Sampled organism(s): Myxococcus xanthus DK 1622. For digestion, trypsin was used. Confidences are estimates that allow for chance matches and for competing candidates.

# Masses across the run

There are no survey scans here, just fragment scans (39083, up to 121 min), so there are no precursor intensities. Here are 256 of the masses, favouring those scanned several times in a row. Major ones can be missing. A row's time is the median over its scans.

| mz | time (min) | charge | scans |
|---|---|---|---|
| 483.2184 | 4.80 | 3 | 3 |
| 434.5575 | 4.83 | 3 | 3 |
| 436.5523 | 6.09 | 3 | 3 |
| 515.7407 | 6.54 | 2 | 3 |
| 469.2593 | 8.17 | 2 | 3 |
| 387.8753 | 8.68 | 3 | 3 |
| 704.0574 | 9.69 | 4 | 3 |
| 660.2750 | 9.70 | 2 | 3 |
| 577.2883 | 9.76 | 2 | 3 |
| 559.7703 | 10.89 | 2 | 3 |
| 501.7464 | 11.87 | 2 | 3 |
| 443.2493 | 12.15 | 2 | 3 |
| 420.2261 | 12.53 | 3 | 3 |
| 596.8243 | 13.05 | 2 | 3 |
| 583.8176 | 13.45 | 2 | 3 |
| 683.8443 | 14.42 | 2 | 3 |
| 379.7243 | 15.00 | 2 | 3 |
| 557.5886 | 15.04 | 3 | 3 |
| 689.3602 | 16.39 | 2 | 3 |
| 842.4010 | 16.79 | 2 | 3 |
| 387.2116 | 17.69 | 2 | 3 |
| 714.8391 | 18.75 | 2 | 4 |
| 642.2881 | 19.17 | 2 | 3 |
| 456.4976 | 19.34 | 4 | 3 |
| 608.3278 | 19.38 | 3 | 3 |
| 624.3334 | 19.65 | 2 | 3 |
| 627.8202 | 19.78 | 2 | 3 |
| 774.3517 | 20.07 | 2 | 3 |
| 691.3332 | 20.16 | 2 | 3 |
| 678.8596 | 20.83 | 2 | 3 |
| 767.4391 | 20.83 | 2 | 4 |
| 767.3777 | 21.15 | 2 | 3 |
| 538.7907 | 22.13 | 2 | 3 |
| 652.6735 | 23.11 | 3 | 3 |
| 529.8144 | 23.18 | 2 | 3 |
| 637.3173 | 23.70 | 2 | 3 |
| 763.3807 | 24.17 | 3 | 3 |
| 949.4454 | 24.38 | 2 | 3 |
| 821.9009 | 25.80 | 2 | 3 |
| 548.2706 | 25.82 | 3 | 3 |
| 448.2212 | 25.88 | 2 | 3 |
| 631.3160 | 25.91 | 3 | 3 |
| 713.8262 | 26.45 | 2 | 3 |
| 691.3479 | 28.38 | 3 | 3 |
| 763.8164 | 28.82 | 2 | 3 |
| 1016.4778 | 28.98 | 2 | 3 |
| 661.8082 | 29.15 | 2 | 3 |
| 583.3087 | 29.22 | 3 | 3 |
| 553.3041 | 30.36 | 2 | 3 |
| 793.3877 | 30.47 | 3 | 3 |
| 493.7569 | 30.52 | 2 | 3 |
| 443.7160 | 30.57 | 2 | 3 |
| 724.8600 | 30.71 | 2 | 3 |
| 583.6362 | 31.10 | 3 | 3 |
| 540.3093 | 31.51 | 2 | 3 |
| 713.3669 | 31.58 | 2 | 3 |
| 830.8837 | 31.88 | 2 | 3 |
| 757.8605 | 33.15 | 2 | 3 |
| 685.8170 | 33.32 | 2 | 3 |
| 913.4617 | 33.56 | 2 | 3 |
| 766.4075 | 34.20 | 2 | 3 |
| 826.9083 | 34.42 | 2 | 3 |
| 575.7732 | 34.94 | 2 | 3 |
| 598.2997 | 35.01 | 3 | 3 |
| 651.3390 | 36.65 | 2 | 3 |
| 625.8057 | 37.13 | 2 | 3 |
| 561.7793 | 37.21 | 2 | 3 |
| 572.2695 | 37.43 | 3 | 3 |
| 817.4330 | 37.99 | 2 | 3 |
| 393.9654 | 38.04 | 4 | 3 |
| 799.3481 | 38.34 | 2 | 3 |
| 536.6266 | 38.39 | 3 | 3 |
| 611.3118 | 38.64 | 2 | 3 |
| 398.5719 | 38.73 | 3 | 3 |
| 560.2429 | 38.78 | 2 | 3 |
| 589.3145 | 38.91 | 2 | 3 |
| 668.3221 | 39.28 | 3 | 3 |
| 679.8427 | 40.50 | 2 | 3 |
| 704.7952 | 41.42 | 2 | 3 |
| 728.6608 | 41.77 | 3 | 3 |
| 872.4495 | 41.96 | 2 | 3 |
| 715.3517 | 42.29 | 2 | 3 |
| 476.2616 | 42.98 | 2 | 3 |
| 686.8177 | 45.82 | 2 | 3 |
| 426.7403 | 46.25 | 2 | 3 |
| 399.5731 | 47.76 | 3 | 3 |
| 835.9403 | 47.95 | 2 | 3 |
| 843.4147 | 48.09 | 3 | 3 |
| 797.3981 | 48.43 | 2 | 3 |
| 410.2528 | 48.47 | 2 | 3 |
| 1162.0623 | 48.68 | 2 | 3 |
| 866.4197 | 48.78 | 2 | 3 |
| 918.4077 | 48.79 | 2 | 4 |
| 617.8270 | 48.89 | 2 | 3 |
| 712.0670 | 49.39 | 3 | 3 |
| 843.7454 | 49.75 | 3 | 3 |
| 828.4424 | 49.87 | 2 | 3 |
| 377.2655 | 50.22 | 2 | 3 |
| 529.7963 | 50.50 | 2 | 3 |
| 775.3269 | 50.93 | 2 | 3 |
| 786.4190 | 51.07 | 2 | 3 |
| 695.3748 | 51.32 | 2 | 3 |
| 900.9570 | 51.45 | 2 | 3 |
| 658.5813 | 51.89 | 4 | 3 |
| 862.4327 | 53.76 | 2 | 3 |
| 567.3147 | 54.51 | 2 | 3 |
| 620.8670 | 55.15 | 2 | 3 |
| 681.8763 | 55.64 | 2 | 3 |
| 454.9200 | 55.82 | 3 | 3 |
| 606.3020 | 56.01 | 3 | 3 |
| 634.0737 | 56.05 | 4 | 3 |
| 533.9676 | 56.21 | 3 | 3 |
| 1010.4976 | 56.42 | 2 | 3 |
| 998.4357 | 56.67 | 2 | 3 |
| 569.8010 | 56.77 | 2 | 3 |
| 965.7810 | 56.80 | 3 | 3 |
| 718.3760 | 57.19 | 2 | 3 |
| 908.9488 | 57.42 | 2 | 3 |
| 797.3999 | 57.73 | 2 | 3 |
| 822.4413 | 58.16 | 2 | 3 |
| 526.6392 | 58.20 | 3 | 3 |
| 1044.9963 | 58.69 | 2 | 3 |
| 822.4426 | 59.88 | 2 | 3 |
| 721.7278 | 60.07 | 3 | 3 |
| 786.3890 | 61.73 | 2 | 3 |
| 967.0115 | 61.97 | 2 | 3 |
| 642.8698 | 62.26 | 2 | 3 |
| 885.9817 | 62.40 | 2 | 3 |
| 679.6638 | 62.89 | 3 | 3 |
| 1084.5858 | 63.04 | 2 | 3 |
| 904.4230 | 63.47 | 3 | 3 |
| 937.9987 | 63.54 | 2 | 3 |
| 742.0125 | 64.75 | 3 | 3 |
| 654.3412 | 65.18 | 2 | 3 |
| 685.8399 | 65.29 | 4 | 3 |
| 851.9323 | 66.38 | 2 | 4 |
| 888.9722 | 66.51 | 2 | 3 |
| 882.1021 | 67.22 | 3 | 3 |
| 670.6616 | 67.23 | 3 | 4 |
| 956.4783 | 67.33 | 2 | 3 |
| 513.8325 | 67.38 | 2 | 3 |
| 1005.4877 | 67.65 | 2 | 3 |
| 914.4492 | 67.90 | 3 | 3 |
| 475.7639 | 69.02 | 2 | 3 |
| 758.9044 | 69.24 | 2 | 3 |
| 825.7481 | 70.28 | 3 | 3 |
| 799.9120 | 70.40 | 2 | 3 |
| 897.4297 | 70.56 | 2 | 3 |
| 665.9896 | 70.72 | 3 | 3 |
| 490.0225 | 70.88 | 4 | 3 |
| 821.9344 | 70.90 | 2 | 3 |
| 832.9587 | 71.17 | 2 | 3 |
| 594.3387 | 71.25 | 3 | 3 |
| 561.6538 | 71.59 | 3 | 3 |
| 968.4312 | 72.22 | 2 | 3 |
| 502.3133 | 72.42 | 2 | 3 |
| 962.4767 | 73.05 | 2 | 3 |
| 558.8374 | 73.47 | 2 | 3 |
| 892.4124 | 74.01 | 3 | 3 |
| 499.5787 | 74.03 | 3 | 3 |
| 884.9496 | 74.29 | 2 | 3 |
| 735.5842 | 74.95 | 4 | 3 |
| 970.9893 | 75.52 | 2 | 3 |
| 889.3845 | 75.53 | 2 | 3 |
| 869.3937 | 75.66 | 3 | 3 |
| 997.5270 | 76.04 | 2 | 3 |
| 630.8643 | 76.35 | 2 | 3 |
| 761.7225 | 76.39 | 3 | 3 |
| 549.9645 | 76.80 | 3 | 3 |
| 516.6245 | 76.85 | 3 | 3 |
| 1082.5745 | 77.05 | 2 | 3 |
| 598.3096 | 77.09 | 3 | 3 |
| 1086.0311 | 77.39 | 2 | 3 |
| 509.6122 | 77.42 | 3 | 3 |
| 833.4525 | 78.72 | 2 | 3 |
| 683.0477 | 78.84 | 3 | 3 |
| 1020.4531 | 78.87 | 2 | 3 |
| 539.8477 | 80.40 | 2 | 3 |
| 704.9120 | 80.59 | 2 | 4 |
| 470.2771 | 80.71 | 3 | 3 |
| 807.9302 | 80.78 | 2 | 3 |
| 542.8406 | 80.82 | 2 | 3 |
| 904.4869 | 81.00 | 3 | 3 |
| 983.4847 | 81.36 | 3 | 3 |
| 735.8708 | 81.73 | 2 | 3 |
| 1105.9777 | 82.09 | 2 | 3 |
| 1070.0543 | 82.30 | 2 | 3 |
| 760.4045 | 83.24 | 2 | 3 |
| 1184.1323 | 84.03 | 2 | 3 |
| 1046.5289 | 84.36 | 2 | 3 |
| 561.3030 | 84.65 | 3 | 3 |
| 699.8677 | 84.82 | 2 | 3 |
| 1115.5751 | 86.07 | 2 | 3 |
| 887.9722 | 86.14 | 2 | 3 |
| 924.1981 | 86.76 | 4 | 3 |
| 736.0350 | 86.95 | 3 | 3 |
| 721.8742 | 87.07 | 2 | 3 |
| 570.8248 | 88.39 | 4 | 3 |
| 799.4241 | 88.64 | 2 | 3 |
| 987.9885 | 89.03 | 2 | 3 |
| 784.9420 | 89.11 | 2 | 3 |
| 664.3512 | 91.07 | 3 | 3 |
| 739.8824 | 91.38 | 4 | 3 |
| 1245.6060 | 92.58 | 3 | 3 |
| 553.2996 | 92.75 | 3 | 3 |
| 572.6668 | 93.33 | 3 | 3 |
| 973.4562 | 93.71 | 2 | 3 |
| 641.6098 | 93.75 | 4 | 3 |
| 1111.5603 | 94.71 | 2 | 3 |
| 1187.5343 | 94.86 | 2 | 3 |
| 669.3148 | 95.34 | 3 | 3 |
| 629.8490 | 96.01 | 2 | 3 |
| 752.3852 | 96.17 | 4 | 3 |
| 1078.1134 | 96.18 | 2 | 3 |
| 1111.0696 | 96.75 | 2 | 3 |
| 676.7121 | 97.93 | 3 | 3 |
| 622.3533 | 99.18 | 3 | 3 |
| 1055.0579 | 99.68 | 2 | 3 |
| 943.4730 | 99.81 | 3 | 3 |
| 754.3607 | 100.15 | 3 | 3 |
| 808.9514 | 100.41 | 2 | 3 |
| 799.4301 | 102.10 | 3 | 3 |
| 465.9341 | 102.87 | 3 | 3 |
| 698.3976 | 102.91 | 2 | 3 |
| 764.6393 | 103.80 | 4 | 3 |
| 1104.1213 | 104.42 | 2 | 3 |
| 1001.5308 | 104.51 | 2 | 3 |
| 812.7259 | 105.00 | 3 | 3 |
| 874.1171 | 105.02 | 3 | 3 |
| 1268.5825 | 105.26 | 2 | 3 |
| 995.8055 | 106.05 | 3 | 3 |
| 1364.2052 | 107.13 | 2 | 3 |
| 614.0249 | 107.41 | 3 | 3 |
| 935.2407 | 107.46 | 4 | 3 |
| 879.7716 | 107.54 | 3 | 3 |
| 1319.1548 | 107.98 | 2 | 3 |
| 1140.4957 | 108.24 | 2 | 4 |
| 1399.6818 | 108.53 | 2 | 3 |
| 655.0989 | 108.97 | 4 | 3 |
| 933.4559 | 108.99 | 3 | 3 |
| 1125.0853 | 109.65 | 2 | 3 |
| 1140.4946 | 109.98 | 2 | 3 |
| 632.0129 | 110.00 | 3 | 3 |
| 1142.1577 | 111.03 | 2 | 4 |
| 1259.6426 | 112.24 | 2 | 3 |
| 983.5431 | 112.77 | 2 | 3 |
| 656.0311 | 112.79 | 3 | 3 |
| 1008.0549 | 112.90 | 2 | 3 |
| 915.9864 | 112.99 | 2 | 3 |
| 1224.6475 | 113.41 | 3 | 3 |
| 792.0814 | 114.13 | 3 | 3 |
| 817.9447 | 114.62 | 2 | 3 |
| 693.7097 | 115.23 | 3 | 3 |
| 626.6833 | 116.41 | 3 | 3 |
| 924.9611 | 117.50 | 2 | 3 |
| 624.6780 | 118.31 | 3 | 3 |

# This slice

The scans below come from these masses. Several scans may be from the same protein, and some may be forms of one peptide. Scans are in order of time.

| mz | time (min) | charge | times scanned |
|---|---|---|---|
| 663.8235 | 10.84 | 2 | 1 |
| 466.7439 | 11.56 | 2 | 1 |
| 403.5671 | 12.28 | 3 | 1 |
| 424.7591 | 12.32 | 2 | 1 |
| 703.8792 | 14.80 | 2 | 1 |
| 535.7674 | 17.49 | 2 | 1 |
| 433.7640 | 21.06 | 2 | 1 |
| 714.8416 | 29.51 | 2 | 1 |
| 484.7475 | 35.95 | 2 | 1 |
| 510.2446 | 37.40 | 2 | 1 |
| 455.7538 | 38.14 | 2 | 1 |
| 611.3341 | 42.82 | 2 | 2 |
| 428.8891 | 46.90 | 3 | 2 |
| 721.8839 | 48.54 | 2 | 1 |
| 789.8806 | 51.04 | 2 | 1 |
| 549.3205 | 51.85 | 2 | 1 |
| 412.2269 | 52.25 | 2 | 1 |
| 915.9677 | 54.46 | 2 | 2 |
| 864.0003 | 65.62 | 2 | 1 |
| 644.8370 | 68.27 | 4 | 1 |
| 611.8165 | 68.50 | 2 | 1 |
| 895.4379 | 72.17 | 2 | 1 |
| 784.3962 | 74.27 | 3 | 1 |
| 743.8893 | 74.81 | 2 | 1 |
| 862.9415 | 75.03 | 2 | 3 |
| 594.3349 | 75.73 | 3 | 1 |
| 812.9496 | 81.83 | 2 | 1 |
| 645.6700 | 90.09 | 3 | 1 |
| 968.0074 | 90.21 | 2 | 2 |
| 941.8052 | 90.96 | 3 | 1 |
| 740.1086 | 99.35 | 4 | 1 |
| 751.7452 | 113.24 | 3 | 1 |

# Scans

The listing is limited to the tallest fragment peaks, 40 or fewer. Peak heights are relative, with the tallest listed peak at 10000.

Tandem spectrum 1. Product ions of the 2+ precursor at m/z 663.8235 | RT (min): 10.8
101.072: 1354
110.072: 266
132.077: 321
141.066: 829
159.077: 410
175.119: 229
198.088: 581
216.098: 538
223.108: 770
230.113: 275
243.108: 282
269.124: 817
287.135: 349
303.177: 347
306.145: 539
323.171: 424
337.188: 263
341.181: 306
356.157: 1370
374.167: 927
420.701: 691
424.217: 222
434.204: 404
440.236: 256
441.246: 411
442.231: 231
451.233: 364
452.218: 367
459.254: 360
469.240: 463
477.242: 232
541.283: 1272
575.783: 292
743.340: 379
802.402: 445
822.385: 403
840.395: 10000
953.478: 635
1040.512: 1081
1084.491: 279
Candidate sequences:
- GTQSLPSDTHGAR | very strong, 99%
From: Polyketide synthase type I (MXAN_4298, Q1D4F0)
Interpreted peaks: immonium Q 101.072, immonium H 110.072, b2-H2O 141.066, b2 159.077, y1 175.119, internal QS-H2O 198.088, internal QS 216.098, internal TQ 230.113, b3-H2O 269.124, b3 287.135, y3 303.177, b4-H2O 356.157, b4 374.167, y8++ 420.701, y4 440.236, b5-H2O 469.240, y9++ 477.242, y5 541.283, y11-H2O++ 575.783, y7 743.340, y8-H2O 822.385, y8 840.395, y9 953.478, y10 1040.512

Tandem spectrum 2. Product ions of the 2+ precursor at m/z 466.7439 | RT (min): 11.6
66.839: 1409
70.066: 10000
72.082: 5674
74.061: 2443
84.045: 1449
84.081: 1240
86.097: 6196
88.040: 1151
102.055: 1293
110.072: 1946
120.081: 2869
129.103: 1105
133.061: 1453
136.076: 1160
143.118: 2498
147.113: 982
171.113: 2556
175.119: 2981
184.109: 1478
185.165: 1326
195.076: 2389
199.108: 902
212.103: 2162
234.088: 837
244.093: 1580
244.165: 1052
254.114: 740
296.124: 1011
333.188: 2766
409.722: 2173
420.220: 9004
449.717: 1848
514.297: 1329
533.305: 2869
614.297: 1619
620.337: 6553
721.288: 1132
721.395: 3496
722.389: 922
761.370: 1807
Candidate sequences:
- NPTSLSGTR | very strong, 99%
From: Polyketide synthase type I (MXAN_4298, Q1D4F0)
Interpreted peaks: immonium P 70.066, immonium T 74.061, immonium L/I 86.097, internal PT-CO 171.113, y1 175.119, a2 184.109, b2-NH3 195.076, internal PT 199.108, b2 212.103, b3-NH3 296.124, y3 333.188, y8++ 409.722, y4 420.220, y5 533.305, y6 620.337

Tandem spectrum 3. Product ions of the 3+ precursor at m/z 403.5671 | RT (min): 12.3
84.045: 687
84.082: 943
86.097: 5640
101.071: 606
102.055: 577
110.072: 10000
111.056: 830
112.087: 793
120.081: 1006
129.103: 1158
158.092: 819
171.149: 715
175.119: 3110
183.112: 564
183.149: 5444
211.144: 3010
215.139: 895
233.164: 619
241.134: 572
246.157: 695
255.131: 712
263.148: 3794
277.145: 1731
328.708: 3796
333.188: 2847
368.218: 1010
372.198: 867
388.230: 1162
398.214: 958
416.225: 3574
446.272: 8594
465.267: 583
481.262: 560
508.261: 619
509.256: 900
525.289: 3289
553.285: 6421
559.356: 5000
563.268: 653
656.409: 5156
Candidate sequences:
- RASTHPLLGTR | very strong, 99%
From: Polyketide synthase type I (MXAN_4298, Q1D4F0)
Interpreted peaks: immonium L/I 86.097, immonium H 110.072, immonium R-NH3 112.087, b3++ 158.092, y1 175.119, internal PL-CO 183.149, internal PL 211.144, b5++ 277.145, y6++ 328.708, y3 333.188, y7-H2O++ 388.230, b4-H2O 398.214, b4 416.225, y4 446.272, a5 525.289, b5 553.285, y5 559.356, y6 656.409

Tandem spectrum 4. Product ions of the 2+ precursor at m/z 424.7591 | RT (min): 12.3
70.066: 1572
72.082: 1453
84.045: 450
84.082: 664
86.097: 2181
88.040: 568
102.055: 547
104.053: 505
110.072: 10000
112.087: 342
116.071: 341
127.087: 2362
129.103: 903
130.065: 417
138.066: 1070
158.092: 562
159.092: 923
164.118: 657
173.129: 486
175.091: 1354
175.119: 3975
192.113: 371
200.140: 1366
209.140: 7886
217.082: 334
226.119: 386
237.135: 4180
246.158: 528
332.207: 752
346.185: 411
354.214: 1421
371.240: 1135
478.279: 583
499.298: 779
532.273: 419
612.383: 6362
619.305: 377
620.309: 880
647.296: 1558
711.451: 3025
Candidate sequences:
- HVLQPVR | very strong, 99%
From: Polyketide synthase type I (MXAN_4298, Q1D4F0)
Interpreted peaks: immonium P 70.066, immonium V 72.082, immonium Q-NH3 84.045, immonium L/I 86.097, immonium H 110.072, immonium R-NH3 112.087, y1-NH3 158.092, y1 175.119, a2 209.140, internal QP 226.119, b2 237.135, b3-H2O 332.207, y3-NH3 354.214, y3 371.240, b4 478.279, y4 499.298, y5 612.383, y6 711.451

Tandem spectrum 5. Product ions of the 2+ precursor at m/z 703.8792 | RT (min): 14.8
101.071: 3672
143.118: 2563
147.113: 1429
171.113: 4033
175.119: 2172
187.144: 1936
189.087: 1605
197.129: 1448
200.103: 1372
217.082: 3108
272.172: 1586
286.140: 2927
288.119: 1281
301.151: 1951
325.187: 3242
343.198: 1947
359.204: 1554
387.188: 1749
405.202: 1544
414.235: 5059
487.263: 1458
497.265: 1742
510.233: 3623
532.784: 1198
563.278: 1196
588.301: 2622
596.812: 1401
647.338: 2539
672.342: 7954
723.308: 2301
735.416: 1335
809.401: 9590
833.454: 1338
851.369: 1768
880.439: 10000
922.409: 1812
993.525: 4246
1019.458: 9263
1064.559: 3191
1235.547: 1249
Candidate sequences:
- LTQALAHGQGASPR | very strong, 99%
From: Polyketide synthase type I (MXAN_4298, Q1D4F0)
Interpreted peaks: immonium Q 101.071, y1 175.119, a2 187.144, b2-H2O 197.129, internal QA 200.103, y2 272.172, internal TQA 301.151, b3-H2O 325.187, b3 343.198, y3 359.204, y8++ 405.202, b4 414.235, y5 487.263, y10++ 497.265, y11++ 532.784, y12-NH3++ 588.301, y12++ 596.812, y13++ 647.338, y7 672.342, b7 735.416, y8 809.401, y9 880.439, y10 993.525, y11 1064.559
Another precursor seems to contribute: VADTPAQC(cam)ATSER/2 at m/z 703.32, with b2 171.113, b3 286.140, b4 387.188, y5 563.278, y6 723.308, y7 851.369, y8 922.409, y9 1019.458

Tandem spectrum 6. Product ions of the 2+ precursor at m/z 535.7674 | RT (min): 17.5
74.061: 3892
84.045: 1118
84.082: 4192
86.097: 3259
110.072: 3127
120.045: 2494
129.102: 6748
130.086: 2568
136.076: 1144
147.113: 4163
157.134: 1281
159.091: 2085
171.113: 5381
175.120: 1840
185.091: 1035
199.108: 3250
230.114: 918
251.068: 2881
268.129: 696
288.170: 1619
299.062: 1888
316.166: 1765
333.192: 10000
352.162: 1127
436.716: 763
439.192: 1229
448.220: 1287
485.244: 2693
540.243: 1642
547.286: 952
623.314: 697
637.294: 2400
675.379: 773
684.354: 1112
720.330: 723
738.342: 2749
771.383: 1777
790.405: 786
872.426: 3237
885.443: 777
Candidate sequences:
- TPTSHVDWK | very strong, 99%
From: Polyketide synthase type I (MXAN_4298, Q1D4F0)
Interpreted peaks: a1 74.061, immonium K-NH3 84.082, immonium H 110.072, y1-H2O 129.102, y1-NH3 130.086, y1 147.113, immonium W 159.091, a2 171.113, b2 199.108, y2-NH3 316.166, y2 333.192, internal HVD 352.162, y7++ 436.716, internal SHVD 439.192, y3 448.220, y8++ 485.244, y4 547.286, b6 623.314, internal PTSHVD 637.294, b7-H2O 720.330, b7 738.342, y6 771.383, y7 872.426

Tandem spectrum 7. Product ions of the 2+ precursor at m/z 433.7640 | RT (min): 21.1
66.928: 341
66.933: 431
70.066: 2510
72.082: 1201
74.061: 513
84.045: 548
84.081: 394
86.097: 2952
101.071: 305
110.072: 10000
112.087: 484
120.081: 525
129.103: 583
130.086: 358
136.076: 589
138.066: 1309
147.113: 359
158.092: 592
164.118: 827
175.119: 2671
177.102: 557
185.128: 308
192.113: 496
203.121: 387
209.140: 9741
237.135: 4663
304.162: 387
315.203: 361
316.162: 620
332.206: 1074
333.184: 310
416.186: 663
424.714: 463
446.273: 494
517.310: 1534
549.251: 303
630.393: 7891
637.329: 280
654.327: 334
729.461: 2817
Candidate sequences:
- HVLALSAR | very strong, 99%
From: Polyketide synthase type I (MXAN_4298, Q1D4F0)
Interpreted peaks: immonium V 72.082, immonium L/I 86.097, immonium H 110.072, immonium R-NH3 112.087, y1-NH3 158.092, y1 175.119, internal LA 185.128, a2 209.140, b2 237.135, y3-NH3 316.162, b3-H2O 332.206, y3 333.184, y4 446.273, y5 517.310, y6 630.393, y7 729.461

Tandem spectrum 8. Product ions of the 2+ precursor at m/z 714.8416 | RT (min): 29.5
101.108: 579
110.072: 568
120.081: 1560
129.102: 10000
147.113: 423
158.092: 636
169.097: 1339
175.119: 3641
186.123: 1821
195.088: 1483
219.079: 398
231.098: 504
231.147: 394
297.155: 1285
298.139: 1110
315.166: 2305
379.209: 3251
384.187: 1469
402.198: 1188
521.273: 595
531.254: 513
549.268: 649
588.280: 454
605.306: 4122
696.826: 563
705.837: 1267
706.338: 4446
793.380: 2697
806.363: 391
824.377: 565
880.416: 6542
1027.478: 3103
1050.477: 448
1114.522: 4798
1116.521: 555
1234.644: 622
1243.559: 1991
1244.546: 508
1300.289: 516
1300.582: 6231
Candidate sequences:
- KGESFSSTPEGFR | very strong, 99%
From: Polyketide synthase type I (MXAN_4298, Q1D4F0)
Interpreted peaks: a1 101.108, immonium F 120.081, y1-NH3 158.092, b2-NH3 169.097, y1 175.119, b2 186.123, b3-H2O 297.155, b3-NH3 298.139, b3 315.166, y3 379.209, b4-H2O 384.187, b4 402.198, a5 521.273, b5-H2O 531.254, b5 549.268, y5-NH3 588.280, y5 605.306, prec-H2O++ 705.837, y7 793.380, b8-H2O 806.363, b8 824.377, y8 880.416, y9 1027.478, b10 1050.477, y10 1114.522, y11 1243.559, y12 1300.582

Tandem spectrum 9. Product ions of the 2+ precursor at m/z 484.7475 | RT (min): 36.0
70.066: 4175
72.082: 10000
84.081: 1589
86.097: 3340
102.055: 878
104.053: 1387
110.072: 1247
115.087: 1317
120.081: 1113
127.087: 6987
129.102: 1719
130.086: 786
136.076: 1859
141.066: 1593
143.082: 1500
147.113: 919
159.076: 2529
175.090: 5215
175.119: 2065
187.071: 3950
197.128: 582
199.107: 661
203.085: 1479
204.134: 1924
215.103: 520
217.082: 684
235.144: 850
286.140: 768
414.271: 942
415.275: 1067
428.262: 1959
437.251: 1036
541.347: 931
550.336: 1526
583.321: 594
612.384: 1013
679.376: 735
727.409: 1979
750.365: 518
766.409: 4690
Candidate sequences:
- AMSELYVR | very strong, 99%
From: Polyketide synthase type I (MXAN_4298, Q1D4F0)
Interpreted peaks: immonium V 72.082, immonium L/I 86.097, immonium E 102.055, immonium M 104.053, immonium Y 136.076, a2 175.090, y1 175.119, b2 203.085, internal SE 217.082, y3 437.251, y4 550.336, y5 679.376, y6 766.409

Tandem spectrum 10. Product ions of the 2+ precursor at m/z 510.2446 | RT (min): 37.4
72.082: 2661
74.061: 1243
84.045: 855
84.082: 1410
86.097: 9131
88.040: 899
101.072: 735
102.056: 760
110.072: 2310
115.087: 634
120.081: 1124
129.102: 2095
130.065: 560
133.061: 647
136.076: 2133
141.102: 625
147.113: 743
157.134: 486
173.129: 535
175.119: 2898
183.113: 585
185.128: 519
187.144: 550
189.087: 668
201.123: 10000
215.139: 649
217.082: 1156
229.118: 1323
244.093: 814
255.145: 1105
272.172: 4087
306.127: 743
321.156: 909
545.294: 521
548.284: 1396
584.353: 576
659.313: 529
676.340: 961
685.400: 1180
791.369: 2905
Candidate sequences:
- DIDQFEPR | very strong, 99%
From: Polyketide synthase type I (MXAN_4298, Q1D4F0)
Interpreted peaks: immonium E-H2O 84.045, immonium L/I 86.097, a1 88.040, immonium Q 101.072, immonium E 102.056, immonium F 120.081, y1 175.119, a2 201.123, b2 229.118, internal DQ 244.093, y2-NH3 255.145, y2 272.172, y4 548.284, y5-NH3 659.313, y5 676.340, y6 791.369

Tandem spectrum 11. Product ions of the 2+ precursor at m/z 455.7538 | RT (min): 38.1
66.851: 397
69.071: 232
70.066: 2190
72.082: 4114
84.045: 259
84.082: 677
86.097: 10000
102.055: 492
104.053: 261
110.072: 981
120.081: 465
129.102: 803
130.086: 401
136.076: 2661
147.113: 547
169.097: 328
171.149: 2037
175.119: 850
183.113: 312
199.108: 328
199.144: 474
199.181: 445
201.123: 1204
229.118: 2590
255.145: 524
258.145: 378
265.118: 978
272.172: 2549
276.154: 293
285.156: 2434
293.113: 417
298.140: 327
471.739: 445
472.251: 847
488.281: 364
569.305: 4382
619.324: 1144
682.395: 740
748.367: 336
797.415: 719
Candidate sequences:
- IDLPAEPR | very strong, 99%
From: Polyketide synthase type I (MXAN_4298, Q1D4F0)
Interpreted peaks: immonium P 70.066, immonium E-H2O 84.045, immonium L/I 86.097, immonium E 102.055, internal PA 169.097, y1 175.119, a2 201.123, b2 229.118, y2-NH3 255.145, y2 272.172, y5++ 285.156, internal PAE 298.140, y4 472.251, y5 569.305, y6 682.395, y7 797.415

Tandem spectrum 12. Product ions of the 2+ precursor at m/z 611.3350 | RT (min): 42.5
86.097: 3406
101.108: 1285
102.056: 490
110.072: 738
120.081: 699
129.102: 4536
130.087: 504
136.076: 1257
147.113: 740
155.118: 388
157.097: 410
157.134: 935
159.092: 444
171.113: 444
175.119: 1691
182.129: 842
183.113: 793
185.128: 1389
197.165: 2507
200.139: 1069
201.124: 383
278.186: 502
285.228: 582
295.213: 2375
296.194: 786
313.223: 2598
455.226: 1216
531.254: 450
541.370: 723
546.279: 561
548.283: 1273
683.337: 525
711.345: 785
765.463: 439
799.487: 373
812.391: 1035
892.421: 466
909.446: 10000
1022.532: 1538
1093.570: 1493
Candidate sequences:
- KALPTYPFER | very strong, 99%
From: Polyketide synthase type I (MXAN_4298, Q1D4F0)
Interpreted peaks: immonium L/I 86.097, a1 101.108, immonium E 102.056, immonium F 120.081, immonium Y 136.076, internal AL-CO 157.134, y1 175.119, b2-H2O 182.129, b2-NH3 183.113, internal AL 185.128, b2 200.139, a3 285.228, b3-H2O 295.213, b3-NH3 296.194, b3 313.223, y7++ 455.226, y4-NH3 531.254, y4 548.283, y5 711.345, y6 812.391, y7-NH3 892.421, y7 909.446, y8 1022.532, y9 1093.570

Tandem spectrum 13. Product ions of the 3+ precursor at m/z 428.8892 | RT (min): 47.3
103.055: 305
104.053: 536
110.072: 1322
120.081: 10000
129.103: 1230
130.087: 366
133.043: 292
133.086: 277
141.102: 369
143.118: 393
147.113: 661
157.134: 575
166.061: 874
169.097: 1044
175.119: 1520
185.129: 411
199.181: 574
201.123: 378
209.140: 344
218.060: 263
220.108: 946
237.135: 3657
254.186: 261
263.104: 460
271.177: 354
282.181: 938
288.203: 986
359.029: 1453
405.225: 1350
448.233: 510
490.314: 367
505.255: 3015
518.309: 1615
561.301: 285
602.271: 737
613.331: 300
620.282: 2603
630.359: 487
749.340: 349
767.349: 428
Candidate sequences:
- VHPALFDGC(cam)LR | very strong, 99%
From: Polyketide synthase type I (MXAN_4298, Q1D4F0)
Interpreted peaks: immonium H 110.072, immonium F 120.081, immonium C(cam) 133.043, internal PA-CO 141.102, internal AL-CO 157.134, internal PA 169.097, y1 175.119, internal AL 185.129, a2 209.140, internal GC(cam) 218.060, b2 237.135, internal FD 263.104, y2-NH3 271.177, internal PAL 282.181, y2 288.203, b4 405.225, y3 448.233, a5 490.314, y4 505.255, b5 518.309, y5-H2O 602.271, y5 620.282, y6-H2O 749.340, y6 767.349

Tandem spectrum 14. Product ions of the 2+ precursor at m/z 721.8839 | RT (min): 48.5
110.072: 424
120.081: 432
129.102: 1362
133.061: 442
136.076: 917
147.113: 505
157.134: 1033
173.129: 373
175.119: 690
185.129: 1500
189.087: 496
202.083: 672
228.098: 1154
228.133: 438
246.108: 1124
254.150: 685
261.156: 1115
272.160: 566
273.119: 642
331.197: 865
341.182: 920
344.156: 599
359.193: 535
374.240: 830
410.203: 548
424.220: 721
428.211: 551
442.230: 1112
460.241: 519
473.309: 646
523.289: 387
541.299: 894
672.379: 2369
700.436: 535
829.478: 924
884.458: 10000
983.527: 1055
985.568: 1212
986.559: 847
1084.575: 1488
Candidate sequences:
- TSGLTVPN(deam)GLAQQR | very strong, 98%
From: Polyketide synthase type I (MXAN_4298, Q1D4F0)
Interpreted peaks: internal LA-CO 157.134, y1 175.119, internal LA 185.129, b2 189.087, b3-H2O 228.098, b3 246.108, internal GLT-H2O 254.150, internal GLT 272.160, a4 331.197, b4-H2O 341.182, b4 359.193, b5-H2O 442.230, b5 460.241, b6-H2O 541.299, y6 672.379, y8 884.458, y9 983.527, y10 1084.575

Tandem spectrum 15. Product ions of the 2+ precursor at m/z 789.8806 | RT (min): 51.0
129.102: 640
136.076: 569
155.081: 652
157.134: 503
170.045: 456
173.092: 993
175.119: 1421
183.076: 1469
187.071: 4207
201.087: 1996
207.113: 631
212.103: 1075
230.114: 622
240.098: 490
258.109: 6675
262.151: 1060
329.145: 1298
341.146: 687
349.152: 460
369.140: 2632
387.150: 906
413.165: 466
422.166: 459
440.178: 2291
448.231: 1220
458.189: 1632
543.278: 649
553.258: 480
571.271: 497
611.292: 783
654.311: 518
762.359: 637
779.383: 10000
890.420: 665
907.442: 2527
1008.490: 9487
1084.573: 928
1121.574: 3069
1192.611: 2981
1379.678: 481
Candidate sequences:
- EAGEAITQPAYWSR | very strong, 99%
From: Polyketide synthase type I (MXAN_4298, Q1D4F0)
Interpreted peaks: immonium Y 136.076, a2 173.092, y1 175.119, b2-H2O 183.076, internal GE 187.071, b2 201.087, a3 230.114, b3-H2O 240.098, b3 258.109, y2 262.151, internal AGEA 329.145, b4-H2O 369.140, b4 387.150, b5-H2O 440.178, y3 448.231, b5 458.189, a6 543.278, b6-H2O 553.258, b6 571.271, y4 611.292, b7-H2O 654.311, y6-NH3 762.359, y6 779.383, y7-NH3 890.420, y7 907.442, y8 1008.490, y9 1121.574, y10 1192.611

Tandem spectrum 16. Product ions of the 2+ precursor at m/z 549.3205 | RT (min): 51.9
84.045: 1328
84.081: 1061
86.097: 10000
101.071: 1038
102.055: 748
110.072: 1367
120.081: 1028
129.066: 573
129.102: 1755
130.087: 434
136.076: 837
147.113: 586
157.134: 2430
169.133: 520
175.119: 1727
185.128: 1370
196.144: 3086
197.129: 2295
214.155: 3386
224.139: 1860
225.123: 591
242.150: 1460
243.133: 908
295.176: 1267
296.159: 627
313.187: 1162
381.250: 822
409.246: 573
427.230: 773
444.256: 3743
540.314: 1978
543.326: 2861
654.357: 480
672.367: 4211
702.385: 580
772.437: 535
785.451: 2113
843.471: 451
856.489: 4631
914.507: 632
Candidate sequences:
- QLAIEVPTAR | very strong, 99%
From: Polyketide synthase type I (MXAN_4298, Q1D4F0)
Interpreted peaks: immonium E-H2O 84.045, immonium L/I 86.097, a1 101.071, immonium E 102.055, internal LA-CO 157.134, internal VP-CO 169.133, y1 175.119, internal LA 185.128, internal VP 197.129, a2 214.155, b2-H2O 224.139, b2-NH3 225.123, b2 242.150, internal IE 243.133, b3-H2O 295.176, b3-NH3 296.159, b3 313.187, b4-NH3 409.246, y4-NH3 427.230, y4 444.256, prec-H2O++ 540.314, y5 543.326, y6-H2O 654.357, y6 672.367, y7 785.451, y8 856.489

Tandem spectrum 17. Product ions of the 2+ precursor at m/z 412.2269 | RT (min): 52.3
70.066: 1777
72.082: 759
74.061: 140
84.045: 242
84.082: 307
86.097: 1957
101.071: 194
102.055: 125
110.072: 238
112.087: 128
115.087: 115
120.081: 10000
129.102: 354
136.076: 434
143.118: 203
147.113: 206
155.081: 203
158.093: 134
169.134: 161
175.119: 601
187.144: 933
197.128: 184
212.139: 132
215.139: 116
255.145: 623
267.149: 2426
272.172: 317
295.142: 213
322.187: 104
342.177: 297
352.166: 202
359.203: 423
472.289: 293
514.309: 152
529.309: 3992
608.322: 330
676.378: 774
Candidate sequences:
- FFGISPR | weak, 50%
- FFGLSPR | weak, 50%
From: Polyketide synthase type I (MXAN_4298, Q1D4F0)
Interpreted peaks (best match): immonium P 70.066, immonium L/I 86.097, immonium R-NH3 112.087, immonium F 120.081, y1-NH3 158.093, y1 175.119, y2-NH3 255.145, a2 267.149, y2 272.172, b2 295.142, y3-NH3 342.177, b3 352.166, y3 359.203, y4 472.289, y5 529.309, y6 676.378

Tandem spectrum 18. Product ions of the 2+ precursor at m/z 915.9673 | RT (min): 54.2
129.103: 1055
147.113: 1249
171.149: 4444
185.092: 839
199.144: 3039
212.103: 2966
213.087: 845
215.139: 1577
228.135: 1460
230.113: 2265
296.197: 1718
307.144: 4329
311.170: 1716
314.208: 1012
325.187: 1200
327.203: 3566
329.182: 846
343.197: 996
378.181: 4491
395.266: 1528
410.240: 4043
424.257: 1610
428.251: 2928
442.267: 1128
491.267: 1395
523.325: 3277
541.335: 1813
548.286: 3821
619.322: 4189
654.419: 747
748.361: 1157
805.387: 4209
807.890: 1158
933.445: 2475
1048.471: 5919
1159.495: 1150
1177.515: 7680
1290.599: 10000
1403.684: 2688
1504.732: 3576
Candidate sequences:
- VVQTLLEDQGEAGLAC(cam)K | very strong, 99%
From: Polyketide synthase type I (MXAN_4298, Q1D4F0)
Interpreted peaks: y1-H2O 129.103, y1 147.113, a2 171.149, b2 199.144, internal QT-H2O 212.103, internal TL 215.139, internal VQ 228.135, internal QT 230.113, y2 307.144, internal VQT-H2O 311.170, internal QTL-H2O 325.187, b3 327.203, internal VQT 329.182, internal QTL 343.197, y3 378.181, b4-H2O 410.240, b4 428.251, internal VQTL 442.267, y4 491.267, b5-H2O 523.325, b5 541.335, y5 548.286, y6 619.322, b6 654.419, y7 748.361, y8 805.387, y15-H2O++ 807.890, y9 933.445, y10 1048.471, y11-H2O 1159.495, y11 1177.515, y12 1290.599, y13 1403.684, y14 1504.732

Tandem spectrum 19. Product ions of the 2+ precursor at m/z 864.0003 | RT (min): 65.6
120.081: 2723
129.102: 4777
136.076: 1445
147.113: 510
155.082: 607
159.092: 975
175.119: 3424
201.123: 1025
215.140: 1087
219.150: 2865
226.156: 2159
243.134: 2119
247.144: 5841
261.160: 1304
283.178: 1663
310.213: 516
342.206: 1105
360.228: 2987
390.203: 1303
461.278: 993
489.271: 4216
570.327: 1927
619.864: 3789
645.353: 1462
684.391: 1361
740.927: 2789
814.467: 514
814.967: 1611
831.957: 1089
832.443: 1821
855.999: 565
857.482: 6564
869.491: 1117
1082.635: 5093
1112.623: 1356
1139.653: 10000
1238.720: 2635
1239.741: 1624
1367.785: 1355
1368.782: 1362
Candidate sequences:
- VFLEVGPKPSLSNLAR | very strong, 99%
From: Polyketide synthase type I (MXAN_4298, Q1D4F0)
Interpreted peaks: immonium F 120.081, internal GP 155.082, y1 175.119, internal SL 201.123, internal LE-CO 215.140, a2 219.150, internal PK 226.156, internal LE 243.134, b2 247.144, internal FL 261.160, internal GPK 283.178, b3 360.228, internal FLE 390.203, a4 461.278, b4 489.271, y11++ 570.327, y12++ 619.864, b6 645.353, y13++ 684.391, y14++ 740.927, y15++ 814.467, y8 857.482, y10 1082.635, y11 1139.653, y12 1238.720

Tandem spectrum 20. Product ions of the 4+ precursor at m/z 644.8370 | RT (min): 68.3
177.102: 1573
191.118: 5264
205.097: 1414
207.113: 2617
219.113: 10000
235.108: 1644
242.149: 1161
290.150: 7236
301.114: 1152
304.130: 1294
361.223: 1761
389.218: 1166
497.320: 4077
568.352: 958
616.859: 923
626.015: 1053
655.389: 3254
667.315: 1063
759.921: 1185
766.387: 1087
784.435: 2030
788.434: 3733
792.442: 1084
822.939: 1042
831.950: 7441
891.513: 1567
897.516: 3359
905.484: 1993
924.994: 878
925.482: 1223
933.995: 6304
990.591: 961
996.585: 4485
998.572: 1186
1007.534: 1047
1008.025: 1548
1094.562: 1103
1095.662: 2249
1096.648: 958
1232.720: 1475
Candidate sequences:
- FAAVSSFGFSGTNAHVVLESAPRPK | very strong, 99%
From: Polyketide synthase type I (MXAN_4298, Q1D4F0)
Interpreted peaks: internal FG-CO 177.102, a2 191.118, internal FG 205.097, internal SF-CO 207.113, b2 219.113, internal SF 235.108, internal AAV 242.149, b3 290.150, a4 361.223, b4 389.218, y4 497.320, y5 568.352, y11++ 616.859, y6 655.389, y14++ 759.921, y7 784.435, y15++ 788.434, y16-H2O++ 822.939, y16++ 831.950, y8 897.516, y17++ 905.484, y18-H2O++ 924.994, y18-NH3++ 925.482, y18++ 933.995, y9 996.585, y19++ 1007.534, y21++ 1094.562, y10 1095.662, y11 1232.720

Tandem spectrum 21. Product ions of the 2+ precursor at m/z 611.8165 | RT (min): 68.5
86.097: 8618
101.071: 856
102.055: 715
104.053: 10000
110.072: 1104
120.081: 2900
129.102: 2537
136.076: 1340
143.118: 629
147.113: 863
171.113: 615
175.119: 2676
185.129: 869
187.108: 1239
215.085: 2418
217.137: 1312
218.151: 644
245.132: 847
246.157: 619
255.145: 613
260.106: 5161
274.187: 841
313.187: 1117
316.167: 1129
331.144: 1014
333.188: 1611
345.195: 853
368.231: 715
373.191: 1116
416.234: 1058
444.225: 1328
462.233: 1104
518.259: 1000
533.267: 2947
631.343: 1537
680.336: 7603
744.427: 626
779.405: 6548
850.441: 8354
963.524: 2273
Candidate sequences:
- GAMLAVFAESAR | very strong, 99%
From: Polyketide synthase type I (MXAN_4298, Q1D4F0)
Interpreted peaks: immonium L/I 86.097, a2 101.071, immonium E 102.055, immonium M 104.053, immonium F 120.081, internal AV-CO 143.118, internal AV 171.113, y1 175.119, internal LA 185.129, internal ML-CO 217.137, internal ML 245.132, y2 246.157, b3 260.106, internal AML 316.167, y3 333.188, a4 345.195, b4 373.191, a5 416.234, b5 444.225, y4 462.233, y5 533.267, y6 680.336, y7 779.405, y8 850.441, y9 963.524

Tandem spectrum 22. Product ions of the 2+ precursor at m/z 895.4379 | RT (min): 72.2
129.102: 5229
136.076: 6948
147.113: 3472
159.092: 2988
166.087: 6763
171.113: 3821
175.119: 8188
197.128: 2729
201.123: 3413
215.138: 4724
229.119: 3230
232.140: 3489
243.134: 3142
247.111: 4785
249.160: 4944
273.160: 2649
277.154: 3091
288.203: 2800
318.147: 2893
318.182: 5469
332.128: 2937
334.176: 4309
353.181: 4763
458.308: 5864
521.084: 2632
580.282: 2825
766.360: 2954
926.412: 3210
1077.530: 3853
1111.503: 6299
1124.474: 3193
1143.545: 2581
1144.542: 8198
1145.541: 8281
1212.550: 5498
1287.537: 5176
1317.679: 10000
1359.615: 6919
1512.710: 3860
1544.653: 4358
Candidate sequences:
- VAFIFTGQGSQYAGMGR | very strong, 99%
From: Polyketide synthase type I (MXAN_4298, Q1D4F0)
Interpreted peaks: immonium Y 136.076, b2 171.113, y1 175.119, y2 232.140, b3 318.182, y9 926.412, y11 1111.503, y12 1212.550, y13 1359.615
Another precursor seems to contribute: VM(ox)AWYDNEWGFSNR/2 at m/z 895.88, with b2 247.111, b3 318.147, y5 580.282, y6 766.360, y9 1124.474, y10 1287.537, y12 1544.653

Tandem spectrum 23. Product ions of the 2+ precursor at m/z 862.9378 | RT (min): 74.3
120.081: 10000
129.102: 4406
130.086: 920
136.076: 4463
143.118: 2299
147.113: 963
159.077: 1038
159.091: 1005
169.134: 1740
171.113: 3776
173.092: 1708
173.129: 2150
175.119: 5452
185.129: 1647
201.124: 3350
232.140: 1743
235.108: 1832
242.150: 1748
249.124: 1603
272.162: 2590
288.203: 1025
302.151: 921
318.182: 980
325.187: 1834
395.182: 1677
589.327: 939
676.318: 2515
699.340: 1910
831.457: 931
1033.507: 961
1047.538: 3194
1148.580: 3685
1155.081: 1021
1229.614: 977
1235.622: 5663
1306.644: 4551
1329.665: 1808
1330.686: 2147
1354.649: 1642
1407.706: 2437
Candidate sequences:
- VAFTASTSEELTEALR | very strong, 99%
From: Polyketide synthase type I (MXAN_4298, Q1D4F0)
Interpreted peaks: immonium F 120.081, a2 143.118, internal AS 159.077, b2 171.113, internal TA 173.092, y1 175.119, internal AL 185.129, internal FT 249.124, y2 288.203, b3 318.182, y5 589.327, y7 831.457, y9 1047.538, y10 1148.580, y11 1235.622, y12 1306.644, y13 1407.706

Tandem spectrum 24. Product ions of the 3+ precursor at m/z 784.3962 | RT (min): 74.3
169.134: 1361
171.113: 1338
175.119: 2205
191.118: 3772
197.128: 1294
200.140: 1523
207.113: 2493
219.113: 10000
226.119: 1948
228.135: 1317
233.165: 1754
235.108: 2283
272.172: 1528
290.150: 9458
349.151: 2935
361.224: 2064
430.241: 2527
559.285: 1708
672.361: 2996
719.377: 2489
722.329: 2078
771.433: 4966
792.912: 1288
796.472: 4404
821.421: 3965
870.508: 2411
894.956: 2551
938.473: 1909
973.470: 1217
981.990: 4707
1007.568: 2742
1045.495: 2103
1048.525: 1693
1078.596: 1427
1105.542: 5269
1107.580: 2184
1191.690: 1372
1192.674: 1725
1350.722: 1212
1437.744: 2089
Compared with scan 20, the neutral mass is about 225.15 Da lighter. The peaks in common include scan 20's b2 and b3. Moved by the same mass: scan 20's y4 to 272.172 (y2 here), y6 to 430.241 (y4 here), y7 to 559.285 (y5 here), y8 to 672.361 (y6 here), y9 to 771.433 (y7 here).
Candidate sequences:
- FAAVSSFGFSGTNAHVVLESAPR | very strong, 99%
From: Polyketide synthase type I (MXAN_4298, Q1D4F0)
Interpreted peaks: internal AV 171.113, y1 175.119, a2 191.118, y4-NH3++ 207.113, b2 219.113, internal SF 235.108, y2 272.172, b3 290.150, internal GFSG 349.151, y4 430.241, y5 559.285, y6 672.361, y14++ 719.377, y7 771.433, y15++ 792.912, y16++ 821.421, y8 870.508, y17++ 894.956, y18++ 938.473, y19-NH3++ 973.470, y19++ 981.990, y9 1007.568, y10 1078.596, y13 1350.722, y14 1437.744

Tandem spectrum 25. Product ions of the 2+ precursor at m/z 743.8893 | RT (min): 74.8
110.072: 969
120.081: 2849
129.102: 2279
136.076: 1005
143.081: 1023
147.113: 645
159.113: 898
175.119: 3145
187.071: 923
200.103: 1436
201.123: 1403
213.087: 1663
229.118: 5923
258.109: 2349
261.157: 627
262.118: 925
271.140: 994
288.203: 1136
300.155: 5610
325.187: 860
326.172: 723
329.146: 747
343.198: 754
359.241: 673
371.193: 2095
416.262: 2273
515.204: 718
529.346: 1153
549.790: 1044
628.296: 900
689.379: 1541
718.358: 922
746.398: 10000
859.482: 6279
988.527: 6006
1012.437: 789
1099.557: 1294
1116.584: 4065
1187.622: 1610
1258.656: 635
Candidate sequences:
- LDAAQELGC(cam)LGALR | very strong, 99%
From: Polyketide synthase type I (MXAN_4298, Q1D4F0)
Interpreted peaks: internal AA 143.081, y1 175.119, internal DA 187.071, internal AQ 200.103, a2 201.123, b2 229.118, internal QE 258.109, internal AAQ 271.140, y2 288.203, b3 300.155, internal AQE 329.146, a4 343.198, y3 359.241, b4 371.193, y4 416.262, y5 529.346, y10-H2O++ 549.790, b6 628.296, y6 689.379, y7 746.398, y8 859.482, y9 988.527, y10-NH3 1099.557, y10 1116.584, y11 1187.622, y12 1258.656

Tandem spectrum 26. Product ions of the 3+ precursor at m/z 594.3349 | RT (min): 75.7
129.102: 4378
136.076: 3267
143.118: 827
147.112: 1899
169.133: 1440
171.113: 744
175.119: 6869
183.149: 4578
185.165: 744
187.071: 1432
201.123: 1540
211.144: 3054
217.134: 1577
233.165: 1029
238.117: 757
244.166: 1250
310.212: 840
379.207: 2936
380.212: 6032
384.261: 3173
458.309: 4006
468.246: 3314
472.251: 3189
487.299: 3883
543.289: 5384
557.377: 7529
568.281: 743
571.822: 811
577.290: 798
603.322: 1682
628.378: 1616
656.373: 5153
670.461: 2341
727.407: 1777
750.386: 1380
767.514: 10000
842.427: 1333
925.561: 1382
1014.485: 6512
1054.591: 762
Candidate sequences:
- RLSDAIADGDPIVAVIR | very strong, 99%
From: Polyketide synthase type I (MXAN_4298, Q1D4F0)
Interpreted peaks: internal VA-CO 143.118, internal VA 171.113, y1 175.119, internal PI-CO 183.149, internal DA 187.071, internal LS 201.123, internal PI 211.144, internal PIV 310.212, y7++ 384.261, y4 458.309, b4 472.251, b5 543.289, y5 557.377, a6 628.378, b6 656.373, y6 670.461, b7 727.407, y7 767.514, b10 1014.485, y10 1054.591

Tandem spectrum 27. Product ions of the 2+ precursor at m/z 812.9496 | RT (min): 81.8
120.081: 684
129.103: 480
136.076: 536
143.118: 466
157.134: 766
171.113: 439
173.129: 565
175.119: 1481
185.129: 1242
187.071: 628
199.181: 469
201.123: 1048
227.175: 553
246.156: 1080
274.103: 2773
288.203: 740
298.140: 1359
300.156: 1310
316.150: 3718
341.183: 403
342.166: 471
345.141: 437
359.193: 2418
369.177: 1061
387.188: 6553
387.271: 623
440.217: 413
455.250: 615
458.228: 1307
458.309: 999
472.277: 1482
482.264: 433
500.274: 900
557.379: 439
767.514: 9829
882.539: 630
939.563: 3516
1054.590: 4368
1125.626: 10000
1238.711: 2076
Against scan 26, this peptide measures about 156.10 Da lighter. Shared peaks include that scan's y1, y4, y5, y7 and y10. Moved by the same mass: scan 26's b4 to 316.150 (b3 here), b5 to 387.188 (b4 here), b6 to 500.274 (b5 here).
Candidate sequences:
- LSDAIADGDPIVAVIR | very strong, 99%
From: Polyketide synthase type I (MXAN_4298, Q1D4F0)
Interpreted peaks: internal VA-CO 143.118, internal AI-CO 157.134, internal VA 171.113, a2 173.129, y1 175.119, internal AI 185.129, internal DA 187.071, b2 201.123, internal SDA 274.103, y2 288.203, b3-H2O 298.140, internal DAI 300.156, b3 316.150, a4 359.193, b4-H2O 369.177, b4 387.188, y3 387.271, y4 458.309, a5 472.277, b5-H2O 482.264, b5 500.274, y5 557.379, y7 767.514, y8 882.539, y9 939.563, y10 1054.590, y11 1125.626, y12 1238.711

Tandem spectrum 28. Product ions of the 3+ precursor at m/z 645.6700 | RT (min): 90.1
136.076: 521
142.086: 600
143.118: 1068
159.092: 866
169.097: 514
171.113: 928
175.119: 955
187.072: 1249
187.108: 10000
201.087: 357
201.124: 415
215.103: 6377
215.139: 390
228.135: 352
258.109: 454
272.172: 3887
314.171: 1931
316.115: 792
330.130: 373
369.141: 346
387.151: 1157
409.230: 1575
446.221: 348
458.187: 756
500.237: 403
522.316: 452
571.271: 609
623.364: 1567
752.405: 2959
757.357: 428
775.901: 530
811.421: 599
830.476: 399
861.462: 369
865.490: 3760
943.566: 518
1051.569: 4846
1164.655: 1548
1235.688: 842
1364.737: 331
Candidate sequences:
- DVVAGEEALWLETLHPR | very strong, 99%
From: Polyketide synthase type I (MXAN_4298, Q1D4F0)
Interpreted peaks: internal VA-CO 143.118, immonium W 159.092, internal VA 171.113, y1 175.119, internal GE 187.072, a2 187.108, internal EA 201.087, b2 215.103, internal TL 215.139, internal VAG 228.135, internal AGE 258.109, y2 272.172, b3 314.171, internal GEE 316.115, internal EEA 330.130, internal AGEE 387.151, y3 409.230, y4 522.316, b6 571.271, y5 623.364, y6 752.405, y13++ 775.901, y14++ 811.421, y7 865.490, y8 1051.569, y9 1164.655, y10 1235.688, y11 1364.737

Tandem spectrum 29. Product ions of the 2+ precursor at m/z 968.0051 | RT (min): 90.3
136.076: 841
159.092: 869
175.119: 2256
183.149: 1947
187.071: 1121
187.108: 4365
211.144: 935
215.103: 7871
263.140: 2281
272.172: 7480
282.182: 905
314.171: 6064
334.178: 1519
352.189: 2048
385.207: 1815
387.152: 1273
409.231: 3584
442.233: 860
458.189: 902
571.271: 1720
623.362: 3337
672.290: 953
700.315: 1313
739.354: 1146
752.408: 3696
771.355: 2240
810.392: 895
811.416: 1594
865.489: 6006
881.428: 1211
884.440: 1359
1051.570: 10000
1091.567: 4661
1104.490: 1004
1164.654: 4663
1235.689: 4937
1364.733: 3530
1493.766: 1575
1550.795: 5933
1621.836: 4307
The same neutral mass as scan 28, at another charge and at about the same time. Recurring here: scan 28's y5, y6, y7, y8, y9, y10, y11 and y14++.
Candidate sequences:
- DVVAGEEALWLETLHPR | very strong, 99%
From: Polyketide synthase type I (MXAN_4298, Q1D4F0)
Interpreted peaks: immonium W 159.092, y1 175.119, internal GE 187.071, a2 187.108, b2 215.103, y2 272.172, b3 314.171, b4 385.207, internal AGEE 387.152, y3 409.231, b5 442.233, b6 571.271, y5 623.362, b7 700.315, y6 752.408, b8 771.355, y14++ 811.416, y7 865.489, b9 884.440, y8 1051.570, y9 1164.654, y10 1235.689, y11 1364.733, y12 1493.766, y13 1550.795, y14 1621.836

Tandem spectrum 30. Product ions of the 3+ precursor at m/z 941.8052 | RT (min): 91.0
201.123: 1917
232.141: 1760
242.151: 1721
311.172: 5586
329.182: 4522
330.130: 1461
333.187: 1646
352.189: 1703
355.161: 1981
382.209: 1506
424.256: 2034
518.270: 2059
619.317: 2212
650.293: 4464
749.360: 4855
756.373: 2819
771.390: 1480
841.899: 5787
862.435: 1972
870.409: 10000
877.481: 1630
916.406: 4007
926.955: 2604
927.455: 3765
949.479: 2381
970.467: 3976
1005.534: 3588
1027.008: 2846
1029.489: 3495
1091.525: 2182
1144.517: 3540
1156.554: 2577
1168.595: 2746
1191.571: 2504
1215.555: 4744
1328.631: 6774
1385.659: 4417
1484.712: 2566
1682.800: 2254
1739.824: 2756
Candidate sequences:
- LAGSIAEELSLGPAEGLADIC(cam)HTANTGR | very strong, 99%
From: Polyketide synthase type I (MXAN_4298, Q1D4F0)
Interpreted peaks: internal SI 201.123, y2 232.141, b3 242.151, b4-H2O 311.172, b4 329.182, internal AEE 330.130, y3 333.187, internal GPAE 355.161, b5-H2O 424.256, y5 518.270, y6 619.317, y7 756.373, b8 771.390, y16++ 841.899, y17++ 870.409, y8 916.406, y18++ 926.955, y18++ isotope 927.455, y19++ 970.467, y20++ 1027.008, y9 1029.489, y21++ 1091.525, y10 1144.517, y23++ 1191.571, y11 1215.555, y12 1328.631, y13 1385.659, y16 1682.800, y17 1739.824

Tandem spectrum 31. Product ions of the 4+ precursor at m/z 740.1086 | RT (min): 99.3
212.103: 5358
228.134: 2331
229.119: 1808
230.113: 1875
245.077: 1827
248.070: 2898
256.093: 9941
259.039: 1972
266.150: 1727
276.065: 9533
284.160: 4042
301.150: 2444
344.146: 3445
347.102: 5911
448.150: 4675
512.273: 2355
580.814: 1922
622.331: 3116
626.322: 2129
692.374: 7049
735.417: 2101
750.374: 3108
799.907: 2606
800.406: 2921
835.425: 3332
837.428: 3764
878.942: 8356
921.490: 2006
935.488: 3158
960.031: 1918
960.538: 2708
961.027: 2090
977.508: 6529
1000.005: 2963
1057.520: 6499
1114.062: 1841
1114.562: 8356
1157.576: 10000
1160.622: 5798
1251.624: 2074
Candidate sequences:
- DC(cam)ATPVSIDELSAVFTHHGLDYGPSLR | very strong, 99%
From: Polyketide synthase type I (MXAN_4298, Q1D4F0)
Interpreted peaks: y4-NH3++ 228.134, internal ID 229.119, internal DE 245.077, a2 248.070, internal PVS-H2O 266.150, b2 276.065, internal PVS 284.160, b3 347.102, b4 448.150, internal PVSID 512.273, y6 692.374, y13++ 750.374, y14++ 799.907, y14++ isotope 800.406, y15++ 835.425, y23+++ 837.428, y16++ 878.942, y17++ 935.488, y9 977.508, y18++ 1000.005, y19++ 1057.520, y20++ 1114.062, y10 1114.562, y21++ 1157.576, y11 1251.624

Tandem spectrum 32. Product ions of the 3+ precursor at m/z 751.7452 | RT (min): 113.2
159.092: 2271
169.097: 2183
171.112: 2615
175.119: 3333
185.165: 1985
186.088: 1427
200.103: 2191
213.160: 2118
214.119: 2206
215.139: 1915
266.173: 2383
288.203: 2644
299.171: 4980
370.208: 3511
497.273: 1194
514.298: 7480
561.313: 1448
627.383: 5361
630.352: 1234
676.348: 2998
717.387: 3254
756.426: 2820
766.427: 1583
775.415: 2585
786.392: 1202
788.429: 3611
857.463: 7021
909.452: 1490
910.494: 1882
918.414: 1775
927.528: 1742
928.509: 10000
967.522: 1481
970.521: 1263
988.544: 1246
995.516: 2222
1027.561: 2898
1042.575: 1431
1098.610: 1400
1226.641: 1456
Candidate sequences:
- VAQAPLWGFGQAVATELPELR | strong, 90%
From: Polyketide synthase type I (MXAN_4298, Q1D4F0)
Interpreted peaks: immonium W 159.092, internal AP 169.097, b2 171.112, y1 175.119, internal GQ 186.088, internal AQ 200.103, y2 288.203, b3 299.171, b4 370.208, y4-NH3 497.273, y4 514.298, y5 627.383, y6 756.426, b7 766.427, y7 857.463, y8-H2O 910.494, y8 928.509, b9 970.521, y10 1098.610, b12 1226.641
Another precursor seems to contribute: AAALDAVVALDADASLASAEAALR/3 at m/z 752.40, with b3 214.119, y6 630.352, y7 717.387, y8 788.429, y10 988.544

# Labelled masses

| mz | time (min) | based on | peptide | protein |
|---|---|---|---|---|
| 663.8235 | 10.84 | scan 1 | GTQSLPSDTHGAR | Polyketide synthase type I (Q1D4F0) |
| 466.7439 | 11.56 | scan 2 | NPTSLSGTR | Polyketide synthase type I (Q1D4F0) |
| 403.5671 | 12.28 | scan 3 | RASTHPLLGTR | Polyketide synthase type I (Q1D4F0) |
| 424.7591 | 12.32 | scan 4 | HVLQPVR | Polyketide synthase type I (Q1D4F0) |
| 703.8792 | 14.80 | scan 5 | LTQALAHGQGASPR | Polyketide synthase type I (Q1D4F0) |
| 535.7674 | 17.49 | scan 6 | TPTSHVDWK | Polyketide synthase type I (Q1D4F0) |
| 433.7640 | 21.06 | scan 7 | HVLALSAR | Polyketide synthase type I (Q1D4F0) |
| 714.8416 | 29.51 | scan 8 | KGESFSSTPEGFR | Polyketide synthase type I (Q1D4F0) |
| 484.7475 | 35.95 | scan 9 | AMSELYVR | Polyketide synthase type I (Q1D4F0) |
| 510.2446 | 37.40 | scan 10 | DIDQFEPR | Polyketide synthase type I (Q1D4F0) |
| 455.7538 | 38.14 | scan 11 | IDLPAEPR | Polyketide synthase type I (Q1D4F0) |
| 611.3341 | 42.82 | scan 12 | KALPTYPFER | Polyketide synthase type I (Q1D4F0) |
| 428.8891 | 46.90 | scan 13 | VHPALFDGC(cam)LR | Polyketide synthase type I (Q1D4F0) |
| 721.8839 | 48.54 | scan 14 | TSGLTVPN(deam)GLAQQR | Polyketide synthase type I (Q1D4F0) |
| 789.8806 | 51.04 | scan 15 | EAGEAITQPAYWSR | Polyketide synthase type I (Q1D4F0) |
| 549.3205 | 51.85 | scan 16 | QLAIEVPTAR | Polyketide synthase type I (Q1D4F0) |
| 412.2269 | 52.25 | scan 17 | FFGISPR (I or L uncertain) | Polyketide synthase type I (Q1D4F0) |
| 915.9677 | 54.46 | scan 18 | VVQTLLEDQGEAGLAC(cam)K | Polyketide synthase type I (Q1D4F0) |
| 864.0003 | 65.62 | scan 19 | VFLEVGPKPSLSNLAR | Polyketide synthase type I (Q1D4F0) |
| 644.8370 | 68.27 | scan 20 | FAAVSSFGFSGTNAHVVLESAPRPK | Polyketide synthase type I (Q1D4F0) |
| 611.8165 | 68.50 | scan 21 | GAMLAVFAESAR | Polyketide synthase type I (Q1D4F0) |
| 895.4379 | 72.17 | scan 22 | VAFIFTGQGSQYAGMGR | Polyketide synthase type I (Q1D4F0) |
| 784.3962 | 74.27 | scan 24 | FAAVSSFGFSGTNAHVVLESAPR | Polyketide synthase type I (Q1D4F0) |
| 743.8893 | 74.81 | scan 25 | LDAAQELGC(cam)LGALR | Polyketide synthase type I (Q1D4F0) |
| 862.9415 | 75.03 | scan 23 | VAFTASTSEELTEALR | Polyketide synthase type I (Q1D4F0) |
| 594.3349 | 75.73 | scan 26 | RLSDAIADGDPIVAVIR | Polyketide synthase type I (Q1D4F0) |
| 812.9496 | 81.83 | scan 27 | LSDAIADGDPIVAVIR | Polyketide synthase type I (Q1D4F0) |
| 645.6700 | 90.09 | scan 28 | DVVAGEEALWLETLHPR | Polyketide synthase type I (Q1D4F0) |
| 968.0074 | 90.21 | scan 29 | DVVAGEEALWLETLHPR | Polyketide synthase type I (Q1D4F0) |
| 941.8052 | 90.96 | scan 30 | LAGSIAEELSLGPAEGLADIC(cam)HTANTGR | Polyketide synthase type I (Q1D4F0) |
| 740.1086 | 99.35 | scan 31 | DC(cam)ATPVSIDELSAVFTHHGLDYGPSLR | Polyketide synthase type I (Q1D4F0) |
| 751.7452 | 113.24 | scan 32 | VAQAPLWGFGQAVATELPELR | Polyketide synthase type I (Q1D4F0) |

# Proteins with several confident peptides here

- Scans 1, 2, 3, 4, 5, 6, 7, 8, 9, 10, 11, 12, 13, 14, 15, 16, 17, 18, 19, 20, 21, 22, 23, 24, 25, 26, 27, 28, 29, 30, 31 and 32: 31 peptides of Polyketide synthase type I (MXAN_4298, Q1D4F0). These scans cover residues 103-117, 143-151, 282-298, 308-321, 413-431, 441-465, 476-483, 491-518, 525-540, 565-581, 692-703, 793-813, 828-860, 870-877, 895-904, 921-931, 1009-1025, 1071-1097, 1124-1134, 1275-1287, 1330-1357, 1364-1397 and 1401-1408 of its 1853 residues.